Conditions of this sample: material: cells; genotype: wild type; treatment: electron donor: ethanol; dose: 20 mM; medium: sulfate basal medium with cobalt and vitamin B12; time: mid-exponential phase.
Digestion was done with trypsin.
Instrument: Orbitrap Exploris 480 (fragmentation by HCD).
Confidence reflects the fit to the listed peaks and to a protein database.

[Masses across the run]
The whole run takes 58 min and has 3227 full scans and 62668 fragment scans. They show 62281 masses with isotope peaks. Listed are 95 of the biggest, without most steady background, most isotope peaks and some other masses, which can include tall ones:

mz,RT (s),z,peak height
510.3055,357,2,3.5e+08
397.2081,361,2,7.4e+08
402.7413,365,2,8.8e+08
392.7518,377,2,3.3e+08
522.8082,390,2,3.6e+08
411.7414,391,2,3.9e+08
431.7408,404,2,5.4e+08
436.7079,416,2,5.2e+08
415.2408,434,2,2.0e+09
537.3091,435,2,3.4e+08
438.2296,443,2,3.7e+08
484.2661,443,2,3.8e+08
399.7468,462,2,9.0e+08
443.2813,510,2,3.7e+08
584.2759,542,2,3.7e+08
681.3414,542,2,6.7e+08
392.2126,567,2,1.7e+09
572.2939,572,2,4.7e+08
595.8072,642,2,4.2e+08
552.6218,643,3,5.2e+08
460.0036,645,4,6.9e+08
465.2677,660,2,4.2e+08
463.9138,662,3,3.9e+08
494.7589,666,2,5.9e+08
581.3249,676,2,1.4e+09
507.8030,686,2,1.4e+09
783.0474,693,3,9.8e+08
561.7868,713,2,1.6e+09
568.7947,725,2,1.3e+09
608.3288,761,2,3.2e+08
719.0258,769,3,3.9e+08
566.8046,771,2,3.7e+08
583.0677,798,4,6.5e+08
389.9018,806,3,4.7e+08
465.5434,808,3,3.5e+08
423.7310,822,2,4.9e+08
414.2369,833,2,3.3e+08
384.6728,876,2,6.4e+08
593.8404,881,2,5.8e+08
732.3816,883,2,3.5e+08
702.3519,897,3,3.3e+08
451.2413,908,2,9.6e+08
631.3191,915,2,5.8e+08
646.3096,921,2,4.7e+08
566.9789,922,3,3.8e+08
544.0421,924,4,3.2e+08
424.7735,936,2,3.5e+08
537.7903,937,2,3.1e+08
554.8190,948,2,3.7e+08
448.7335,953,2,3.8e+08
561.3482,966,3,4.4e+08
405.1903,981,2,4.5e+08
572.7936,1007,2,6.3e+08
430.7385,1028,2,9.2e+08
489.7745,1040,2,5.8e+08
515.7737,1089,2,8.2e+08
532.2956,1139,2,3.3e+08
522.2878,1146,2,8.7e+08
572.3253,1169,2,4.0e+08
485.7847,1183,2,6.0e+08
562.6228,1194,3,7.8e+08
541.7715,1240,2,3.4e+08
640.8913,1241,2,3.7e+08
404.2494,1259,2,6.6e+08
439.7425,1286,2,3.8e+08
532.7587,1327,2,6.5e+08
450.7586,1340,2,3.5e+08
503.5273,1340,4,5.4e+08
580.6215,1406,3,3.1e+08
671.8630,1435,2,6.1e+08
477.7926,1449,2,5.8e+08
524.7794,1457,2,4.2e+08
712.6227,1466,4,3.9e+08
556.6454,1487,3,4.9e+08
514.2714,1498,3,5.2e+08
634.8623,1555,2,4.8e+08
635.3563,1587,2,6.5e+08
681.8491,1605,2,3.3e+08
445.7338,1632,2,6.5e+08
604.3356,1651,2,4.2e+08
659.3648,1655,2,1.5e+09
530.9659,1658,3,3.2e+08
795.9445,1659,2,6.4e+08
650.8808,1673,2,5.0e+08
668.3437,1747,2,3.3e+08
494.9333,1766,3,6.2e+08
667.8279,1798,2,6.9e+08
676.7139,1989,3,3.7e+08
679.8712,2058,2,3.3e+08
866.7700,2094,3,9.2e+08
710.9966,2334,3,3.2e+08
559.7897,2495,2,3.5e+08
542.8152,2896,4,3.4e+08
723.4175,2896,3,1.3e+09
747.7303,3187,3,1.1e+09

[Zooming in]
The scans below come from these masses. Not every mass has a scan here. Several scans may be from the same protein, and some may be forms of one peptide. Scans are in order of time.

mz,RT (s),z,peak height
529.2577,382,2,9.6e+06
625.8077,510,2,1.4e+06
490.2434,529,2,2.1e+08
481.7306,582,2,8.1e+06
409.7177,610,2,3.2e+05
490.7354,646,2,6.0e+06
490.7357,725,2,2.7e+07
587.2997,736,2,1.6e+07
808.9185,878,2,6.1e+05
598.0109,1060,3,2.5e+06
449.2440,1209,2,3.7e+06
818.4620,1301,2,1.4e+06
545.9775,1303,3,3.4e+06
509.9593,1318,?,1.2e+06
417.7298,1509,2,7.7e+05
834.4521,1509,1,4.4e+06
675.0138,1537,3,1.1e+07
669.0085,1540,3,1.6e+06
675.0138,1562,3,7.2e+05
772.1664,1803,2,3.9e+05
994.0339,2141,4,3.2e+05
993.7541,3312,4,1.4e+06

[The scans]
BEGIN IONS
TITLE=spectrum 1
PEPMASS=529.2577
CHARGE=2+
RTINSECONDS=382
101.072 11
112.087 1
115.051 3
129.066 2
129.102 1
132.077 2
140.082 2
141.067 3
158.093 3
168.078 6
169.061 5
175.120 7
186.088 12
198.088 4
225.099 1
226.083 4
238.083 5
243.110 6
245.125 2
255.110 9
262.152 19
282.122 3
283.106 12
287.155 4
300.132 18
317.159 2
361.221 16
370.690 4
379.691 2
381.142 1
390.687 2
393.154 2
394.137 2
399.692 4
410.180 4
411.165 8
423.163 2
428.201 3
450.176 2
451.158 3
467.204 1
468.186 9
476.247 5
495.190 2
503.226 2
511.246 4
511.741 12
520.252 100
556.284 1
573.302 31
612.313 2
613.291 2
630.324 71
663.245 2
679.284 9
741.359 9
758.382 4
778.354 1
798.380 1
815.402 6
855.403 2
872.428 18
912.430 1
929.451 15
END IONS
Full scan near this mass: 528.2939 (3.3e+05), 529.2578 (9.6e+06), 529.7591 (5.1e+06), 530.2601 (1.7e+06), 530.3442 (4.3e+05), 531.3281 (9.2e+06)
Likeliest peptide: QGGGQGPDVSR
Match probability: 99%
Source protein: ATP-dependent protease ATPase subunit HslU (hslU, A0A4P6HGV7, Solidesulfovibrio carbinolicus)
Assignments: 101.072 is a1, 112.087 is imm. R-NH3, 115.051 is int(GG), 158.093 is a2, 168.078 is b2-H2O, 169.061 is b2-NH3, 175.120 is y1, 186.088 is b2, 225.099 is b3-H2O, 226.083 is b3-NH3, 243.110 is b3, 245.125 is y2-NH3, 262.152 is y2, 282.122 is b4-H2O, 283.106 is b4-NH3, 287.155 is y5^2, 300.132 is b4, 361.221 is y3, 370.690 is y7-H2O^2, 379.691 is y7^2, 399.692 is y8-NH3^2, 410.180 is b5-H2O, 411.165 is b5-NH3, 428.201 is y9-NH3^2, 467.204 is b6-H2O, 468.186 is b6-NH3, 476.247 is y4, 520.252 is prec-H2O^2, 573.302 is y5, 612.313 is y6-H2O, 630.324 is y6, 679.284 is b8-H2O, 741.359 is y7-NH3, 758.382 is y7, 778.354 is b9-H2O, 798.380 is y8-NH3, 815.402 is y8, 855.403 is y9-NH3, 872.428 is y9, 912.430 is y10-NH3, 929.451 is y10

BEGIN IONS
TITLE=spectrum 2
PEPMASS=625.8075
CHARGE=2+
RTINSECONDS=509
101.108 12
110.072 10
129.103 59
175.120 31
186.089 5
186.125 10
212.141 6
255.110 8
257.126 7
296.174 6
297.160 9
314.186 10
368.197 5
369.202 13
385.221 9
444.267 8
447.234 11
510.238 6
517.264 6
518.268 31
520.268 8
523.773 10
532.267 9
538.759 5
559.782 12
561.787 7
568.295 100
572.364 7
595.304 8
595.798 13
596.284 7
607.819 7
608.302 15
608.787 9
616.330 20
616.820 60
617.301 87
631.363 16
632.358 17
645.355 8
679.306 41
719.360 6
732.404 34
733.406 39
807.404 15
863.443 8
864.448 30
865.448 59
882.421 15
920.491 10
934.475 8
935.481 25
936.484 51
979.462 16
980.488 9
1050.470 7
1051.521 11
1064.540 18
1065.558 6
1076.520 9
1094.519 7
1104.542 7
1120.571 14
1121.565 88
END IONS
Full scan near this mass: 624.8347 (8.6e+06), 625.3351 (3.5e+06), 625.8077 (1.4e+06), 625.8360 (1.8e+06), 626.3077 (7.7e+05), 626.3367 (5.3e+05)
Likeliest peptide: DRNGYIYHGR
Match probability: 99%
Source protein: Large ribosomal subunit protein uL18 (rplR, A0A4P6HMH8, Solidesulfovibrio carbinolicus)
Assignments: 110.072 is imm. H, 175.120 is y1, 255.110 is b2-NH3, 369.202 is y3, 510.238 is b8^2, 532.267 is y4, 538.759 is b9^2, 559.782 is y9-NH3^2, 568.295 is y9^2, 617.301 is prec-NH3^2, 645.355 is y5, 719.360 is b6, 865.448 is y7, 882.421 is b7, 979.462 is y8, 1076.520 is b9

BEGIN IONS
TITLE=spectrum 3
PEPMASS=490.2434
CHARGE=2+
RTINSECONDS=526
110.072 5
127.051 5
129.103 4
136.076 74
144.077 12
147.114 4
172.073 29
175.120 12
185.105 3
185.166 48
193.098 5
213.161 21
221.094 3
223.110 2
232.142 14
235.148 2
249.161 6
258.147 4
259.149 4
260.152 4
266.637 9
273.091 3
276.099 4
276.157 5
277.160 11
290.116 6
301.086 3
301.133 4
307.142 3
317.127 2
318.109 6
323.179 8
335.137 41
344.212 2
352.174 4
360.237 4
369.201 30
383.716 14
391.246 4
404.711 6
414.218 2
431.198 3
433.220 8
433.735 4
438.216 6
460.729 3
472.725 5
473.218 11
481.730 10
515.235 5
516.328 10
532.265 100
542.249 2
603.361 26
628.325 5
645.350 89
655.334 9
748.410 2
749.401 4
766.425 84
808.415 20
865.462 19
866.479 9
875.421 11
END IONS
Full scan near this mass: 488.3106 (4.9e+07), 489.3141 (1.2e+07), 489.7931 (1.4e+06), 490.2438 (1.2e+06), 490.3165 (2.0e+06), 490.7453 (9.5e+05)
Relative to scan 2, this peptide measures about 271.13 Da lighter. Recurring here: scan 2's y1, y3, y4 and y5.
Likeliest peptide: NGYIYHGR
Match probability: 99%
Source protein: Large ribosomal subunit protein uL18 (rplR, A0A4P6HMH8, Solidesulfovibrio carbinolicus)
Assignments: 110.072 is imm. H, 136.076 is imm. Y, 144.077 is a2, 172.073 is b2, 175.120 is y1, 193.098 is int(GY-CO), 221.094 is int(GY), 232.142 is y2, 266.637 is y4^2, 301.133 is int(YH), 307.142 is a3, 317.127 is b3-H2O, 318.109 is b3-NH3, 323.179 is y5^2, 335.137 is b3, 352.174 is y3-NH3, 369.201 is y3, 404.711 is y6^2, 414.218 is int(IYH), 431.198 is b4-NH3, 433.220 is y7^2, 481.730 is prec-NH3^2, 515.235 is y4-NH3, 532.265 is y4, 628.325 is y5-NH3, 645.350 is y5, 808.415 is y6

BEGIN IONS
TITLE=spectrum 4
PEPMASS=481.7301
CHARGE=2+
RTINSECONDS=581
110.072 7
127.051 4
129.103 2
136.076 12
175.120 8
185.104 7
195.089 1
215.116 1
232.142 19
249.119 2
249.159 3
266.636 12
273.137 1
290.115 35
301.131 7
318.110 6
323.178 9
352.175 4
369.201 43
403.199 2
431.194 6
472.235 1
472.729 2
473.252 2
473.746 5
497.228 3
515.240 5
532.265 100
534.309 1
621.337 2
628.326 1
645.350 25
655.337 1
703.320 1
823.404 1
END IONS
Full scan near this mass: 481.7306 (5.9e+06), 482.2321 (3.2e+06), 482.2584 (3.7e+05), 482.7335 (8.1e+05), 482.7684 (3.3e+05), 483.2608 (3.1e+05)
Relative to scan 3, the neutral mass is about 17.03 Da lighter. Shared peaks include scan 3's y1, y2, y3, y4, y4^2, y5 and y5^2. Moved by the same mass: that scan's b3 to 318.110.
Likeliest peptide: N[Ammonia-loss]GYIYHGR
Match probability: 70%
Source protein: Large ribosomal subunit protein uL18 (rplR, A0A4P6HMH8, Solidesulfovibrio carbinolicus), if the peptide is right
Assignments: 110.072 is imm. H, 127.051 is a2, 136.076 is imm. Y, 175.120 is y1, 195.089 is int(HG), 215.116 is y2-NH3, 232.142 is y2, 266.636 is y4^2, 273.137 is int(YH-CO), 290.115 is a3, 301.131 is int(YH), 318.110 is b3, 323.178 is y5^2, 352.175 is y3-NH3, 369.201 is y3, 403.199 is a4, 431.194 is b4, 472.729 is prec-H2O^2, 515.240 is y4-NH3, 532.265 is y4, 628.326 is y5-NH3, 645.350 is y5

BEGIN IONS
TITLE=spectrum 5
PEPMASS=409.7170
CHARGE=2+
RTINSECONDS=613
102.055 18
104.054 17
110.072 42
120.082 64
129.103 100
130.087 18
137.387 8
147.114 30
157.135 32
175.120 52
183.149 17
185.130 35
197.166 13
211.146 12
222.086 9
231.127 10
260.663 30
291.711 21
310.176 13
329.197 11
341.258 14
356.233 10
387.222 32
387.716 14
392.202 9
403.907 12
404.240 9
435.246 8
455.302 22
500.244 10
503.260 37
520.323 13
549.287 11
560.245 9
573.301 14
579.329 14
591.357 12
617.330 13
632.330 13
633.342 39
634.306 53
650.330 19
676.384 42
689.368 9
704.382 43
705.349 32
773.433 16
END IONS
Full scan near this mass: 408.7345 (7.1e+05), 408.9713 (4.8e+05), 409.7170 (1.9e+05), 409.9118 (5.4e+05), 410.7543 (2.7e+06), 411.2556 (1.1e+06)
Likeliest peptide: unknown

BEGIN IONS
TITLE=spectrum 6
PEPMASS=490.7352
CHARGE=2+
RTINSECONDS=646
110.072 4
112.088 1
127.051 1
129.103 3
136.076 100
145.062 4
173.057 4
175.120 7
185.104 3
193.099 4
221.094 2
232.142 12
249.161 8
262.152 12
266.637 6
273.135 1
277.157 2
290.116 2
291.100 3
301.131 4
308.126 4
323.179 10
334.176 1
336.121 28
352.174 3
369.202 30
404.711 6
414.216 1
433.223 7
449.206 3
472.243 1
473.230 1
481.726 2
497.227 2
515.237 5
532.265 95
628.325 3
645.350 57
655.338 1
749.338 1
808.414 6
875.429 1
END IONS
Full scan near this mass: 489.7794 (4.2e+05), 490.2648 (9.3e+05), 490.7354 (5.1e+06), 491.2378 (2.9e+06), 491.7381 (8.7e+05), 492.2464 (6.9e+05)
Against scan 3, this peptide measures about 0.98 Da heavier. Recurring here: scan 3's y3, y4, y4^2, y5, y5^2, y6, y6^2 and y7^2. Moved by the same mass: that scan's b2 to 173.057, b3 to 336.121.
Likeliest peptide: N[Deamidated]GYIYHGR
Match probability: 99%
Source protein: Large ribosomal subunit protein uL18 (rplR, A0A4P6HMH8, Solidesulfovibrio carbinolicus)
Assignments: 110.072 is imm. H, 112.088 is imm. R-NH3, 136.076 is imm. Y, 145.062 is a2, 173.057 is b2, 175.120 is y1, 193.099 is int(GY-CO), 221.094 is int(GY), 232.142 is y2, 249.161 is int(YI-CO), 266.637 is y4^2, 273.135 is int(YH-CO), 277.157 is int(YI), 301.131 is int(YH), 308.126 is a3, 323.179 is y5^2, 334.176 is int(GYI), 336.121 is b3, 352.174 is y3-NH3, 369.202 is y3, 404.711 is y6^2, 414.216 is int(IYH), 433.223 is y7^2, 449.206 is b4, 481.726 is prec-H2O^2, 515.237 is y4-NH3, 532.265 is y4, 628.325 is y5-NH3, 645.350 is y5, 808.414 is y6

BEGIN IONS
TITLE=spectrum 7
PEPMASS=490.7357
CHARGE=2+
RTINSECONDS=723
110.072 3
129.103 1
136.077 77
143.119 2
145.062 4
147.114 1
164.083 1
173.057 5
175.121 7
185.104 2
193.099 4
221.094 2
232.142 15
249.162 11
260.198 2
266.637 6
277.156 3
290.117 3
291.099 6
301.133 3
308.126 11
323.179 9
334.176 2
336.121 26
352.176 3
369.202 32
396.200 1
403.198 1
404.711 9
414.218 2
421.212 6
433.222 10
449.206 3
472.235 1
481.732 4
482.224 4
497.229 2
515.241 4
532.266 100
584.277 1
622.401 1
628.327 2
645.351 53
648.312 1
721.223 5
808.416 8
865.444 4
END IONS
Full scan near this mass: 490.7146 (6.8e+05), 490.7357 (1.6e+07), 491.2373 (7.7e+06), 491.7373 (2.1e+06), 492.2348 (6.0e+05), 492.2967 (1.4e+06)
Same precursor as scan 6. Shared peaks include that scan's y3, y4, y4^2, y5, y5^2, y6, y6^2 and y7^2.
Likeliest peptide: N[Deamidated]GYIYHGR
Match probability: 99%
Source protein: Large ribosomal subunit protein uL18 (rplR, A0A4P6HMH8, Solidesulfovibrio carbinolicus)
Assignments: 110.072 is imm. H, 136.077 is imm. Y, 145.062 is a2, 173.057 is b2, 175.121 is y1, 193.099 is int(GY-CO), 221.094 is int(GY), 232.142 is y2, 249.162 is int(YI-CO), 266.637 is y4^2, 277.156 is int(YI), 301.133 is int(YH), 308.126 is a3, 323.179 is y5^2, 334.176 is int(GYI), 336.121 is b3, 352.176 is y3-NH3, 369.202 is y3, 396.200 is y6-NH3^2, 404.711 is y6^2, 414.218 is int(IYH), 421.212 is a4, 433.222 is y7^2, 449.206 is b4, 481.732 is prec-H2O^2, 482.224 is prec-NH3^2, 515.241 is y4-NH3, 532.266 is y4, 628.327 is y5-NH3, 645.351 is y5, 808.416 is y6, 865.444 is y7

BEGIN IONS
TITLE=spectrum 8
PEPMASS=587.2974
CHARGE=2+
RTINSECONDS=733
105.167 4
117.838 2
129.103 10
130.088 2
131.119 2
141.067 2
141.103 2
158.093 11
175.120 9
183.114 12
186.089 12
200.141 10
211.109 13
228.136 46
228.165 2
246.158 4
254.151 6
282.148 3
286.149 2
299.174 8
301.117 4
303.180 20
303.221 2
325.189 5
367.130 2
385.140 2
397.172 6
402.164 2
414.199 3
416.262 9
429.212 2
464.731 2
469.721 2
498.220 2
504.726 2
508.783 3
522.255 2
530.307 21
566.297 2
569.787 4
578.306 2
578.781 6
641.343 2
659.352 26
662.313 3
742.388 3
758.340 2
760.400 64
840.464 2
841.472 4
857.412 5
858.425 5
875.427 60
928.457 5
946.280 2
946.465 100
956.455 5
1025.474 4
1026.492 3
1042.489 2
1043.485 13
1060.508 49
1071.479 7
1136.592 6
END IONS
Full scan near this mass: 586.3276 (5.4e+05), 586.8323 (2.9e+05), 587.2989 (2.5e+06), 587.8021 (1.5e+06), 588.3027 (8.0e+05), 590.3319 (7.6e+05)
Likeliest peptide: INADTENIGAR
Match probability: 90%
Source protein: ATP-dependent protease ATPase subunit HslU (hslU, A0A4P6HGV7, Solidesulfovibrio carbinolicus)
Assignments: 158.093 is y1-NH3, 175.120 is y1, 186.089 is int(NA), 200.141 is a2, 211.109 is b2-NH3, 228.136 is b2, 246.158 is y2, 282.148 is b3-NH3, 286.149 is y3-NH3, 299.174 is b3, 301.117 is int(NAD), 303.180 is y3, 397.172 is b4-NH3, 402.164 is int(NADT), 414.199 is b4, 416.262 is y4, 429.212 is y8-H2O^2, 464.731 is y9-H2O^2, 498.220 is b5-NH3, 530.307 is y5, 578.781 is prec-NH3^2, 641.343 is y6-H2O, 659.352 is y6, 742.388 is y7-H2O, 758.340 is b7, 760.400 is y7, 857.412 is y8-H2O, 875.427 is y8, 928.457 is y9-H2O, 946.465 is y9, 1042.489 is y10-H2O, 1043.485 is y10-NH3, 1060.508 is y10

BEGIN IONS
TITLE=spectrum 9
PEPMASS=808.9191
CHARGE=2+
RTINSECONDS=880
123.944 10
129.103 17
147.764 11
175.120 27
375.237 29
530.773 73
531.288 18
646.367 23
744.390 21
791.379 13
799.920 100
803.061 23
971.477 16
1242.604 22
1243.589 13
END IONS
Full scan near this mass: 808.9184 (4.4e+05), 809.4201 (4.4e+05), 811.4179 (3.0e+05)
Likeliest peptide: EKLADVAEDRDLSR
Match probability: 85%
Source protein: ATP-dependent protease ATPase subunit HslU (hslU, A0A4P6HGV7, Solidesulfovibrio carbinolicus)
Assignments: 175.120 is y1, 375.237 is y3, 530.773 is y9^2, 646.367 is y5, 799.920 is prec-H2O^2, 971.477 is b9, 1242.604 is b11

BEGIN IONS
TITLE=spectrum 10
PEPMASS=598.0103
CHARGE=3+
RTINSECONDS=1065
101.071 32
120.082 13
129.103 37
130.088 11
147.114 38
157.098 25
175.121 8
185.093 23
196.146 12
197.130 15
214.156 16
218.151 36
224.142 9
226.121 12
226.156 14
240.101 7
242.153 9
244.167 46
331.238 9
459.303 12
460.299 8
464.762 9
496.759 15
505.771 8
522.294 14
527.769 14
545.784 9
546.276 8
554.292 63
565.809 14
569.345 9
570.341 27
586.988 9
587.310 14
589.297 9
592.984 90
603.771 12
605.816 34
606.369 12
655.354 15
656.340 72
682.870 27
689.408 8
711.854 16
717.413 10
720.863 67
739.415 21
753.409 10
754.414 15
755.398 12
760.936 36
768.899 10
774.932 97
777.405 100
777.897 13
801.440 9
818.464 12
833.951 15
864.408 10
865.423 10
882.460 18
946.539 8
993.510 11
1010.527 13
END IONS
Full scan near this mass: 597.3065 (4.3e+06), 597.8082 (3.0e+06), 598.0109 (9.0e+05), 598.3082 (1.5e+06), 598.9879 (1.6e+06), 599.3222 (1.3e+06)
Likeliest peptide: RQQIEPVLRDEIAPK
Match probability: 99%
Source protein: ATP-dependent protease ATPase subunit HslU (hslU, A0A4P6HGV7, Solidesulfovibrio carbinolicus)
Assignments: 101.071 is imm. Q, 129.103 is y1-H2O, 130.088 is y1-NH3, 147.114 is y1, 226.156 is y2-H2O, 244.167 is y2, 569.345 is y10^2, 655.354 is b5, 682.870 is b11^2, 739.415 is b12^2, 774.932 is b13^2, 818.464 is y14^2, 946.539 is b8-H2O

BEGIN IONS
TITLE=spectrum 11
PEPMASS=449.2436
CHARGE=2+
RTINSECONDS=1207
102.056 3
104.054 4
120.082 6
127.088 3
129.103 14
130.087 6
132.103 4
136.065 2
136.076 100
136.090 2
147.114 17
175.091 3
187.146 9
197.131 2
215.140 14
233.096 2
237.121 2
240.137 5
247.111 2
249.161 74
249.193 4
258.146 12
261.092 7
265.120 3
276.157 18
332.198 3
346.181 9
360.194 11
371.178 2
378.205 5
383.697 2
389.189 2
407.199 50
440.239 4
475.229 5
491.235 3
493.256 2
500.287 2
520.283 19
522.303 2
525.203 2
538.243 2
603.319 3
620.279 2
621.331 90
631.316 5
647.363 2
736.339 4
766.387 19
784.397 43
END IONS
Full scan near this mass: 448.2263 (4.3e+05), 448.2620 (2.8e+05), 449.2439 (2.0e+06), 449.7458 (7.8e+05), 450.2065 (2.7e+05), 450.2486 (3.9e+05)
Likeliest peptide: LYTIMEK
Match probability: 99%
Source protein: ATP-dependent protease ATPase subunit HslU (hslU, A0A4P6HGV7, Solidesulfovibrio carbinolicus)
Assignments: 102.056 is imm. E, 104.054 is imm. M, 129.103 is y1-H2O, 130.087 is y1-NH3, 136.076 is imm. Y, 147.114 is y1, 187.146 is int(TI-CO), 197.131 is int(TI-H2O), 215.140 is int(TI), 233.096 is int(ME-CO), 247.111 is int(YT-H2O), 249.161 is a2, 258.146 is y2-H2O, 261.092 is int(ME), 265.120 is int(YT), 276.157 is y2, 346.181 is int(TIM), 360.194 is b3-H2O, 378.205 is b3, 383.697 is y6-H2O^2, 389.189 is y3-H2O, 407.199 is y3, 440.239 is prec-H2O^2, 475.229 is int(TIME), 520.283 is y4, 603.319 is y5-H2O, 621.331 is y5, 766.387 is y6-H2O, 784.397 is y6

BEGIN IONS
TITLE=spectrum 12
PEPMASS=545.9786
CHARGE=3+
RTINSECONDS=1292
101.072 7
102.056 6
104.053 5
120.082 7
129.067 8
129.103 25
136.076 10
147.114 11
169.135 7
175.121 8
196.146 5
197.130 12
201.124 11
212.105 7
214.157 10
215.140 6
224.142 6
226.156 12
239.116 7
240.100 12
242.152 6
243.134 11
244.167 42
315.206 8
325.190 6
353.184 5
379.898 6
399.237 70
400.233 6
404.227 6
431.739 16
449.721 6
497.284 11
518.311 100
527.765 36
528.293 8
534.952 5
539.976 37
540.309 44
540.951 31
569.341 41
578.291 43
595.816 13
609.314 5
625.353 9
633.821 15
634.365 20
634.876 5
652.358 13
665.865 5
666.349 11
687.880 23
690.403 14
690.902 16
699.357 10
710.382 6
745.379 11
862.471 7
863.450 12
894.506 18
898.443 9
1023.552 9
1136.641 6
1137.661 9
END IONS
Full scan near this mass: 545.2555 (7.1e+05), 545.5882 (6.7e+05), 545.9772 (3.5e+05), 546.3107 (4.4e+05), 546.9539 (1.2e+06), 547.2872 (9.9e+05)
Compared with scan 10, this peptide measures about 156.10 Da lighter. Recurring here: scan 10's y1, y2 and y10^2.
Likeliest peptide: QQIEPVLRDEIAPK
Match probability: 90%
Source protein: ATP-dependent protease ATPase subunit HslU (hslU, A0A4P6HGV7, Solidesulfovibrio carbinolicus)
Assignments: 101.072 is a1, 102.056 is imm. E, 129.103 is y1-H2O, 147.114 is y1, 226.156 is y2-H2O, 239.116 is b2-H2O, 240.100 is b2-NH3, 244.167 is y2, 315.206 is y3, 353.184 is b3-NH3, 539.976 is prec-H2O^3, 540.309 is prec-NH3^3, 569.341 is y10^2, 578.291 is b5-H2O, 595.816 is b10-H2O^2, 625.353 is y11-NH3^2, 652.358 is b11-H2O^2, 687.880 is b12-H2O^2, 690.403 is y12^2, 690.902 is y12^2 13C, 1137.661 is y10

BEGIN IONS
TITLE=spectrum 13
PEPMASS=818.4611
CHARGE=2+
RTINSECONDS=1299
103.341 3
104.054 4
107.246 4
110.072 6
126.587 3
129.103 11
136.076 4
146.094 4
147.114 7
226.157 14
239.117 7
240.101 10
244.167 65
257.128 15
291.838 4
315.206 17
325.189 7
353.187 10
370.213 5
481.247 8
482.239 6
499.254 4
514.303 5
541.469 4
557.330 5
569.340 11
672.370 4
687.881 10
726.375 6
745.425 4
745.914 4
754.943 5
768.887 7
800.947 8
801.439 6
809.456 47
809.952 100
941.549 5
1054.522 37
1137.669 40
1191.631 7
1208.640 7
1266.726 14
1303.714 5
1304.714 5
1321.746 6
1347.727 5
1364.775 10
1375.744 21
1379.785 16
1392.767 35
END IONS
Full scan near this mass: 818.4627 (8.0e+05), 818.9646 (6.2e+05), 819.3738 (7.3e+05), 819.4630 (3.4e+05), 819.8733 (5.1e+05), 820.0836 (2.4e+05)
The same neutral mass as scan 12, at another charge and at about the same time. Recurring here: scan 12's y1, y2, y3, y10 and y10^2.
Likeliest peptide: QQIEPVLRDEIAPK
Match probability: 99%
Source protein: ATP-dependent protease ATPase subunit HslU (hslU, A0A4P6HGV7, Solidesulfovibrio carbinolicus)
Assignments: 129.103 is y1-H2O, 147.114 is y1, 226.157 is y2-H2O, 239.117 is b2-H2O, 240.101 is b2-NH3, 244.167 is y2, 257.128 is b2, 315.206 is y3, 353.187 is b3-NH3, 370.213 is b3, 481.247 is b4-H2O, 499.254 is b4, 557.330 is y5, 569.340 is y10^2, 672.370 is y6, 687.881 is b12-H2O^2, 745.425 is y13-H2O^2, 745.914 is y13-NH3^2, 809.456 is prec-H2O^2, 809.952 is prec-NH3^2, 941.549 is y8, 1137.669 is y10, 1191.631 is b10-NH3, 1208.640 is b10, 1266.726 is y11, 1303.714 is b11-H2O, 1304.714 is b11-NH3, 1321.746 is b11, 1364.775 is a12, 1375.744 is b12-NH3, 1379.785 is y12, 1392.767 is b12

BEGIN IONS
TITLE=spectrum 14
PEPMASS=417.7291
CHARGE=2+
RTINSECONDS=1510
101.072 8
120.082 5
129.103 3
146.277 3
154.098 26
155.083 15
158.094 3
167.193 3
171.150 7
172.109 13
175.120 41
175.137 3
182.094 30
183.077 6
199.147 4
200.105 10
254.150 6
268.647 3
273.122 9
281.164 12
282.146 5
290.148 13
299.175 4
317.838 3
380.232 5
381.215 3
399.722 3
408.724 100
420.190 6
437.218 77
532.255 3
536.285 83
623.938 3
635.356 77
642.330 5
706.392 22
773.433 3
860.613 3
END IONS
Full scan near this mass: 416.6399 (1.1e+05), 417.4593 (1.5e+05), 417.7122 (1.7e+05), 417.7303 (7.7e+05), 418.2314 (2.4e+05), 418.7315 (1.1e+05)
Likeliest peptide: QAVVFDR
Match probability: 99%
Source protein: Large ribosomal subunit protein uL18 (rplR, A0A4P6HMH8, Solidesulfovibrio carbinolicus)
Assignments: 101.072 is a1, 120.082 is imm. F, 158.094 is y1-NH3, 171.150 is int(VV-CO), 172.109 is a2, 175.120 is y1, 182.094 is b2-H2O, 183.077 is b2-NH3, 199.147 is int(VV), 200.105 is b2, 268.647 is y4^2, 273.122 is y2-NH3, 281.164 is b3-H2O, 282.146 is b3-NH3, 290.148 is y2, 299.175 is b3, 380.232 is b4-H2O, 381.215 is b4-NH3, 408.724 is prec-H2O^2, 420.190 is y3-NH3, 437.218 is y3, 536.285 is y4, 635.356 is y5, 642.330 is b6-H2O, 706.392 is y6

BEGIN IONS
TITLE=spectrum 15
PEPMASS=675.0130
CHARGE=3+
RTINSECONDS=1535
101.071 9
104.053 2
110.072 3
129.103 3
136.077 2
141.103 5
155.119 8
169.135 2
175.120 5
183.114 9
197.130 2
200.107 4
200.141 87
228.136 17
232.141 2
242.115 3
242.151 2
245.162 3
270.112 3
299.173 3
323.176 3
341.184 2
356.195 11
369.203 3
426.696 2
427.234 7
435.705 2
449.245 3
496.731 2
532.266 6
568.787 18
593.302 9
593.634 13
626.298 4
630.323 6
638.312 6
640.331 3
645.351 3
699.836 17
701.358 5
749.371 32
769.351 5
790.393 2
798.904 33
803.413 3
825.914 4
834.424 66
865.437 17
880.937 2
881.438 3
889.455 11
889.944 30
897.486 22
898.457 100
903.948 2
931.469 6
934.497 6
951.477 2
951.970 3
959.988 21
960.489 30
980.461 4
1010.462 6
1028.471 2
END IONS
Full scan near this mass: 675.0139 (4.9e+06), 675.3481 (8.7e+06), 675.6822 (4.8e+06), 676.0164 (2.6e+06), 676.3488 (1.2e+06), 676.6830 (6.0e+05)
Relative to scan 7, the neutral mass is about 1042.56 Da heavier. The peaks in common include that scan's y1, y2, y3, y4, y5, y5^2 and y7.
Likeliest peptide: NIQAVVFDRN[Deamidated]GYIYHGR
Match probability: 99%
Source protein: Large ribosomal subunit protein uL18 (rplR, A0A4P6HMH8, Solidesulfovibrio carbinolicus)
Assignments: 101.071 is imm. Q, 110.072 is imm. H, 136.077 is imm. Y, 175.120 is y1, 200.141 is a2, 228.136 is b2, 232.141 is y2, 242.151 is int(IQ), 299.173 is int(QAV), 323.176 is y5^2, 356.195 is b3, 369.203 is y3, 427.234 is b4, 532.266 is y4, 568.787 is y9^2, 626.298 is y10^2, 645.351 is y5, 699.836 is y11^2, 749.371 is y12^2, 790.393 is y13-NH3^2, 798.904 is y13^2, 825.914 is y14-NH3^2, 834.424 is y14^2, 865.437 is y7, 889.455 is y15-H2O^2, 889.944 is y15-NH3^2, 898.457 is y15^2, 980.461 is y8

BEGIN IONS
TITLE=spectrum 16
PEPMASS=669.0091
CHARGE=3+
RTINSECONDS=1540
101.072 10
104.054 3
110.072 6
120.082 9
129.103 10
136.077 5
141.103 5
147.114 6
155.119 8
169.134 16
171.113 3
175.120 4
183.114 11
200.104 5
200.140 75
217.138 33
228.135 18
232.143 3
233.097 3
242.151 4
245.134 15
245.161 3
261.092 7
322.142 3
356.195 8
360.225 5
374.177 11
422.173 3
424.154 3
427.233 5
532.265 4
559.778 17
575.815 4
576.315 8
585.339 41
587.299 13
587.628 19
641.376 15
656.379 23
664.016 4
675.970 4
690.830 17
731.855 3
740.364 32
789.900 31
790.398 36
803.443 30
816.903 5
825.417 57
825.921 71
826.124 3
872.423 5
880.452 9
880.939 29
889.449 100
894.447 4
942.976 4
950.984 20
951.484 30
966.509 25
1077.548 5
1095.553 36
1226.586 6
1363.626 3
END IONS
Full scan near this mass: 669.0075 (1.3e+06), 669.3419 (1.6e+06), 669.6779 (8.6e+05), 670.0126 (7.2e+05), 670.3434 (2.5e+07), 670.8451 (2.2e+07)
Relative to scan 15, this peptide measures about 18.01 Da lighter. Recurring here: that scan's b2, b3, b4, y1, y2 and y4. Shifted by that mass, divided by the ion's charge: scan 15's y9^2 to 559.778, y11^2 to 690.830, y12^2 to 740.364, y13^2 to 789.900, y14^2 to 825.417.
Likeliest peptide: NIQAVVFDRN[Ammonia-loss]GYIYHGR
Match probability: 70%
Source protein: Large ribosomal subunit protein uL18 (rplR, A0A4P6HMH8, Solidesulfovibrio carbinolicus), if the peptide is right
Assignments: 101.072 is imm. Q, 110.072 is imm. H, 120.082 is imm. F, 136.077 is imm. Y, 171.113 is int(AV), 175.120 is y1, 200.104 is int(QA), 200.140 is a2, 228.135 is b2, 232.143 is y2, 242.151 is int(IQ), 356.195 is b3, 427.233 is b4, 532.265 is y4, 559.778 is y9^2, 690.830 is y11^2, 731.855 is y12-NH3^2, 740.364 is y12^2, 789.900 is y13^2, 790.398 is y13^2 13C, 816.903 is y14-NH3^2, 825.417 is y14^2, 825.921 is y14^2 13C, 880.939 is y15-NH3^2, 889.449 is y15^2, 1363.626 is y11-NH3

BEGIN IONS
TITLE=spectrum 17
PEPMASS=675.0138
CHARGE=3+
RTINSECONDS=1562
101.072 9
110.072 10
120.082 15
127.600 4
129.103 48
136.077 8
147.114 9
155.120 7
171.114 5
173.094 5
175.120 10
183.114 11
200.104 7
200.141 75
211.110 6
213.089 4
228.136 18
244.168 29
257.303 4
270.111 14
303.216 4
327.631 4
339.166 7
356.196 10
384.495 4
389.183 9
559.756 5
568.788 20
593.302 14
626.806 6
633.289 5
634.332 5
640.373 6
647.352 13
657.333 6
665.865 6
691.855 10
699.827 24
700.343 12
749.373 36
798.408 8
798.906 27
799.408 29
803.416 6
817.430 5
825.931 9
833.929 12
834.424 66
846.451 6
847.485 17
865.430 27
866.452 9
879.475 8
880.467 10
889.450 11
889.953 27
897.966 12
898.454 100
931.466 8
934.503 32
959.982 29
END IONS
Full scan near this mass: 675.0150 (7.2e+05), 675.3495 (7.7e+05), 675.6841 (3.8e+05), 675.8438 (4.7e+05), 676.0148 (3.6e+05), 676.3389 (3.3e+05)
The same precursor as scan 15 and at about the same time. The peaks in common include that scan's b2, b3, y1, y9^2, y12^2, y13^2, y14^2 and y15^2.
Likeliest peptide: NIQAVVFDRN[Deamidated]GYIYHGR
Match probability: 95%
Source protein: Large ribosomal subunit protein uL18 (rplR, A0A4P6HMH8, Solidesulfovibrio carbinolicus)
Assignments: 101.072 is imm. Q, 110.072 is imm. H, 120.082 is imm. F, 136.077 is imm. Y, 171.114 is int(AV), 175.120 is y1, 200.104 is int(QA), 200.141 is a2, 211.110 is b2-NH3, 228.136 is b2, 339.166 is b3-NH3, 356.196 is b3, 568.788 is y9^2, 749.373 is y12^2, 798.906 is y13^2, 799.408 is y13^2 13C, 834.424 is y14^2, 889.450 is y15-H2O^2, 898.454 is y15^2

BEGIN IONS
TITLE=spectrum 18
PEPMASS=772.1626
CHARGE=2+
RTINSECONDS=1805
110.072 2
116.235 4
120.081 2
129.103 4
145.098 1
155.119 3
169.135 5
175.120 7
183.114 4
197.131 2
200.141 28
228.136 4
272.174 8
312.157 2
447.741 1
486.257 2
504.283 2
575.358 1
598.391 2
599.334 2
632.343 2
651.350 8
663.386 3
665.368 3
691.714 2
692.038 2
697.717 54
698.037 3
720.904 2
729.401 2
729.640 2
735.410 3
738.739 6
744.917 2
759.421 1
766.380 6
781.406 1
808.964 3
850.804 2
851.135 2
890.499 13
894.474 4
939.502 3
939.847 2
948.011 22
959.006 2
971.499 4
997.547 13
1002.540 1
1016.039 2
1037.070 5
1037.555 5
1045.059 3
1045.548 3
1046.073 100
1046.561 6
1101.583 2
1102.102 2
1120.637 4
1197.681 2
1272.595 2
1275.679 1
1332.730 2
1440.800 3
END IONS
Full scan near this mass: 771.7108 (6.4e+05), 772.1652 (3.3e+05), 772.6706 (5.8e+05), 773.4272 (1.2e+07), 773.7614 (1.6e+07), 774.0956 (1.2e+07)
Likeliest peptide: not identified

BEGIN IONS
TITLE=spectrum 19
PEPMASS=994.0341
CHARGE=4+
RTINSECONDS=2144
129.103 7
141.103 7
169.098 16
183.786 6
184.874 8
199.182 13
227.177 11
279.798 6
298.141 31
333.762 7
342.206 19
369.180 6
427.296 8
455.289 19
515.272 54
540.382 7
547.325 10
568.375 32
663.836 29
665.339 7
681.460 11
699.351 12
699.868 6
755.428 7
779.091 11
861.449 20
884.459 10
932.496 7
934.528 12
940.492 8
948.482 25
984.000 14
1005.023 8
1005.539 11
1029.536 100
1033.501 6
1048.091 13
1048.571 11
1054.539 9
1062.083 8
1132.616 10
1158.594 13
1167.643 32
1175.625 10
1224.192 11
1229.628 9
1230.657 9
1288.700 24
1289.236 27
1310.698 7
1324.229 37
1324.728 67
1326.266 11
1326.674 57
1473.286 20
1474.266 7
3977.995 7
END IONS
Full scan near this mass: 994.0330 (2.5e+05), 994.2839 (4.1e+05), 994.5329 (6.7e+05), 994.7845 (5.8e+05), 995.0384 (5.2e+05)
Likeliest peptide: LLDLLLPESQRPSHGPIPMPAAIEAPAEPAGEQGLTTR
Match probability: 90%
Source protein: ATP-dependent protease ATPase subunit HslU (hslU, A0A4P6HGV7, Solidesulfovibrio carbinolicus)
Assignments: 141.103 is int(PA-CO), 169.098 is int(PA), 199.182 is a2, 227.177 is b2, 298.141 is int(EAP), 342.206 is b3, 369.180 is int(EAPA), 427.296 is a4, 455.289 is b4, 515.272 is y10^2, 540.382 is a5, 547.325 is y5, 568.375 is b5, 663.836 is y13^2, 681.460 is b6, 699.351 is y14^2, 861.449 is y8, 932.496 is y9, 1029.536 is y10, 1048.091 is b19^2, 1158.594 is y11, 1167.643 is b22^2, 1224.192 is b23^2, 1229.628 is y12, 1288.700 is b24^2, 1324.229 is b25^2, 1324.728 is b25^2 13C, 1326.674 is y13

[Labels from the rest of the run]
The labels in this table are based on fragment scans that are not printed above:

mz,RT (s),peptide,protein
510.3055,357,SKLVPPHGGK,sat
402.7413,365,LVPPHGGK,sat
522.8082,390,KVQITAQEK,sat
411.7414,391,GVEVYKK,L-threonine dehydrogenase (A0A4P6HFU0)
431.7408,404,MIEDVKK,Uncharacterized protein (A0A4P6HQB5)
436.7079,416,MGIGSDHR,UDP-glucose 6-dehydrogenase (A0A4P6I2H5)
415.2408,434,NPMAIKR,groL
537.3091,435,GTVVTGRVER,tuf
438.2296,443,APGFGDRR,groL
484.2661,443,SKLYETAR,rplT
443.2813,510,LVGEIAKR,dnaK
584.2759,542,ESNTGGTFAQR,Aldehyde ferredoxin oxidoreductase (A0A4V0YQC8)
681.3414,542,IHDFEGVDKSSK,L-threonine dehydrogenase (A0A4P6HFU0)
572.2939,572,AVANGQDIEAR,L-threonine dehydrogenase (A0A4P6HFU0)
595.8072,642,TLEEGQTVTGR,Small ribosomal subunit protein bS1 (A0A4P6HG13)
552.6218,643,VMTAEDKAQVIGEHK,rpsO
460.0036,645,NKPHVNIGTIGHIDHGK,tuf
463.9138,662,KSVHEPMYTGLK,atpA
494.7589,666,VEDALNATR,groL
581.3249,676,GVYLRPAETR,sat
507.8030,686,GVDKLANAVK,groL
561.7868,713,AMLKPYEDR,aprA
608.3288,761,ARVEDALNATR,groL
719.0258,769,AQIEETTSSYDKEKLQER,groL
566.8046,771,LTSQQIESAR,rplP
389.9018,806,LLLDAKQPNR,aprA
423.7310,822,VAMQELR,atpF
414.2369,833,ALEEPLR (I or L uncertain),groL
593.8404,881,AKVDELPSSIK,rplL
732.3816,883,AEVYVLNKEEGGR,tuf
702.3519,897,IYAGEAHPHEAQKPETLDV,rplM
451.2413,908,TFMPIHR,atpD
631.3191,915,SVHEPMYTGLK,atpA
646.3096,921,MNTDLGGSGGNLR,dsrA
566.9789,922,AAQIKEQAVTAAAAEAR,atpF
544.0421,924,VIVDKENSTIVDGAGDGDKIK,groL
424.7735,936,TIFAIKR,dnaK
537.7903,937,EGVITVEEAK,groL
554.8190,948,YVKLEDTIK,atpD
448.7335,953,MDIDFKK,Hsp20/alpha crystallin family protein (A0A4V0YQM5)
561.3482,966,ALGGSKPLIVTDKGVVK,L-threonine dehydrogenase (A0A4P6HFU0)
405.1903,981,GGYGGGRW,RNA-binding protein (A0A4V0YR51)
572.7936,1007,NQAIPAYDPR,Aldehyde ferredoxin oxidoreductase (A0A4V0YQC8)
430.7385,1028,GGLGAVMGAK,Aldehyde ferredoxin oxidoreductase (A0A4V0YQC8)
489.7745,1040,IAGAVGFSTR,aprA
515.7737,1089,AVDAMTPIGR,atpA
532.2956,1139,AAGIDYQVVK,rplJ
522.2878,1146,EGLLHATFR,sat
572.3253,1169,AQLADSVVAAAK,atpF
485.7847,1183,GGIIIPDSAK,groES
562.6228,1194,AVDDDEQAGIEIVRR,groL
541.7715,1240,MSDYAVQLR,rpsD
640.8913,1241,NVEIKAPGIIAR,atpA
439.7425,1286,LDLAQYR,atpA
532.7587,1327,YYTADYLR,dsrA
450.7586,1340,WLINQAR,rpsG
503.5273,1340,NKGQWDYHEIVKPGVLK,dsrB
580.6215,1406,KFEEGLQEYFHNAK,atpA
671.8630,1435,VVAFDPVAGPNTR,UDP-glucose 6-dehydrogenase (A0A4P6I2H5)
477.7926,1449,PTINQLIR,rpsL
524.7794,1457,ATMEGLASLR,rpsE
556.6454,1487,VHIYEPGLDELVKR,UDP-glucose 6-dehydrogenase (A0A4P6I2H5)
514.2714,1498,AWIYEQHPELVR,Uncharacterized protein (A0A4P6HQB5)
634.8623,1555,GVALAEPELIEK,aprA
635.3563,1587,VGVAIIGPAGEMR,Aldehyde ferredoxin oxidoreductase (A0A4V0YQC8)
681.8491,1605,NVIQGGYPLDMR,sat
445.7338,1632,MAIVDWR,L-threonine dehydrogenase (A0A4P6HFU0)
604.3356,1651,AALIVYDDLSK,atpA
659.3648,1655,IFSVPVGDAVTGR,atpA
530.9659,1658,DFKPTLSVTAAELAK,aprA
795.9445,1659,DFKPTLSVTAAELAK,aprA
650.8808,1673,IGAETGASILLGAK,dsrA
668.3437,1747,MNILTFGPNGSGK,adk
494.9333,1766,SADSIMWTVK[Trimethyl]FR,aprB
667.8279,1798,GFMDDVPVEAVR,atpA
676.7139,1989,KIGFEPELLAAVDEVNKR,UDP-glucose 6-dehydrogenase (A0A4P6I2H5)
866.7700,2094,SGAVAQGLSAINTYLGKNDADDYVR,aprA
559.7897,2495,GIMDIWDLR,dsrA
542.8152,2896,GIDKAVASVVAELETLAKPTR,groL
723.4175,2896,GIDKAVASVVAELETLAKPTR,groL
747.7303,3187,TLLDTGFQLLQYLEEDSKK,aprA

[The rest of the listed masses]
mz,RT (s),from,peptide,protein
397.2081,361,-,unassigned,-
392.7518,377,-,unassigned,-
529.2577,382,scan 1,QGGGQGPDVSR,hslU
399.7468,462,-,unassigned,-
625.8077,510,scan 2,DRNGYIYHGR,rplR
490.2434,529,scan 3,NGYIYHGR,rplR
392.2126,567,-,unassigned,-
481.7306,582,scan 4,N[Ammonia-loss]GYIYHGR (uncertain),"rplR, if the peptide is right"
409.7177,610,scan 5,unassigned,-
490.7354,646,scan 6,N[Deamidated]GYIYHGR,rplR
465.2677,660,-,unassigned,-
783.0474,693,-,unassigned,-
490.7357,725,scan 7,N[Deamidated]GYIYHGR,rplR
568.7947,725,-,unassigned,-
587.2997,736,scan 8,INADTENIGAR,hslU
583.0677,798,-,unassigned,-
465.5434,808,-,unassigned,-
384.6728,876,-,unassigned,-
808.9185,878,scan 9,EKLADVAEDRDLSR,hslU
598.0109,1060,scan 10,RQQIEPVLRDEIAPK,hslU
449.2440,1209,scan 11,LYTIMEK,hslU
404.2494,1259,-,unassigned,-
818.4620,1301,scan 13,QQIEPVLRDEIAPK,hslU
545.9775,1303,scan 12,QQIEPVLRDEIAPK,hslU
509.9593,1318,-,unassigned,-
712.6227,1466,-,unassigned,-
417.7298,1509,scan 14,QAVVFDR,rplR
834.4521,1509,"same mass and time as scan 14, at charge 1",QAVVFDR,rplR
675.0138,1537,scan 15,NIQAVVFDRN[Deamidated]GYIYHGR,rplR
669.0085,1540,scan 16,NIQAVVFDRN[Ammonia-loss]GYIYHGR (uncertain),"rplR, if the peptide is right"
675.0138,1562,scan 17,NIQAVVFDRN[Deamidated]GYIYHGR,rplR
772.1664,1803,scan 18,unassigned,-
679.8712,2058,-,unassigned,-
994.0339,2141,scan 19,LLDLLLPESQRPSHGPIPMPAAIEAPAEPAGEQGLTTR,hslU
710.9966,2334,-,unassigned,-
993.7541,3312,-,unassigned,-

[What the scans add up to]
- Scans 1, 8, 9, 10, 11, 12, 13 and 19: 7 peptides of ATP-dependent protease ATPase subunit HslU (hslU, A0A4P6HGV7, Solidesulfovibrio carbinolicus). These scans cover residues 38-52, 132-169, 278-288, 397-407, 409-415 and 441-454 of its 457 residues.
- Scans 2, 3, 6, 7, 14, 15 and 17: 4 peptides of Large ribosomal subunit protein uL18 (rplR, A0A4P6HMH8, Solidesulfovibrio carbinolicus). These scans cover residues 88-104 of its 119 residues. Scans 4 and 16 may belong here too.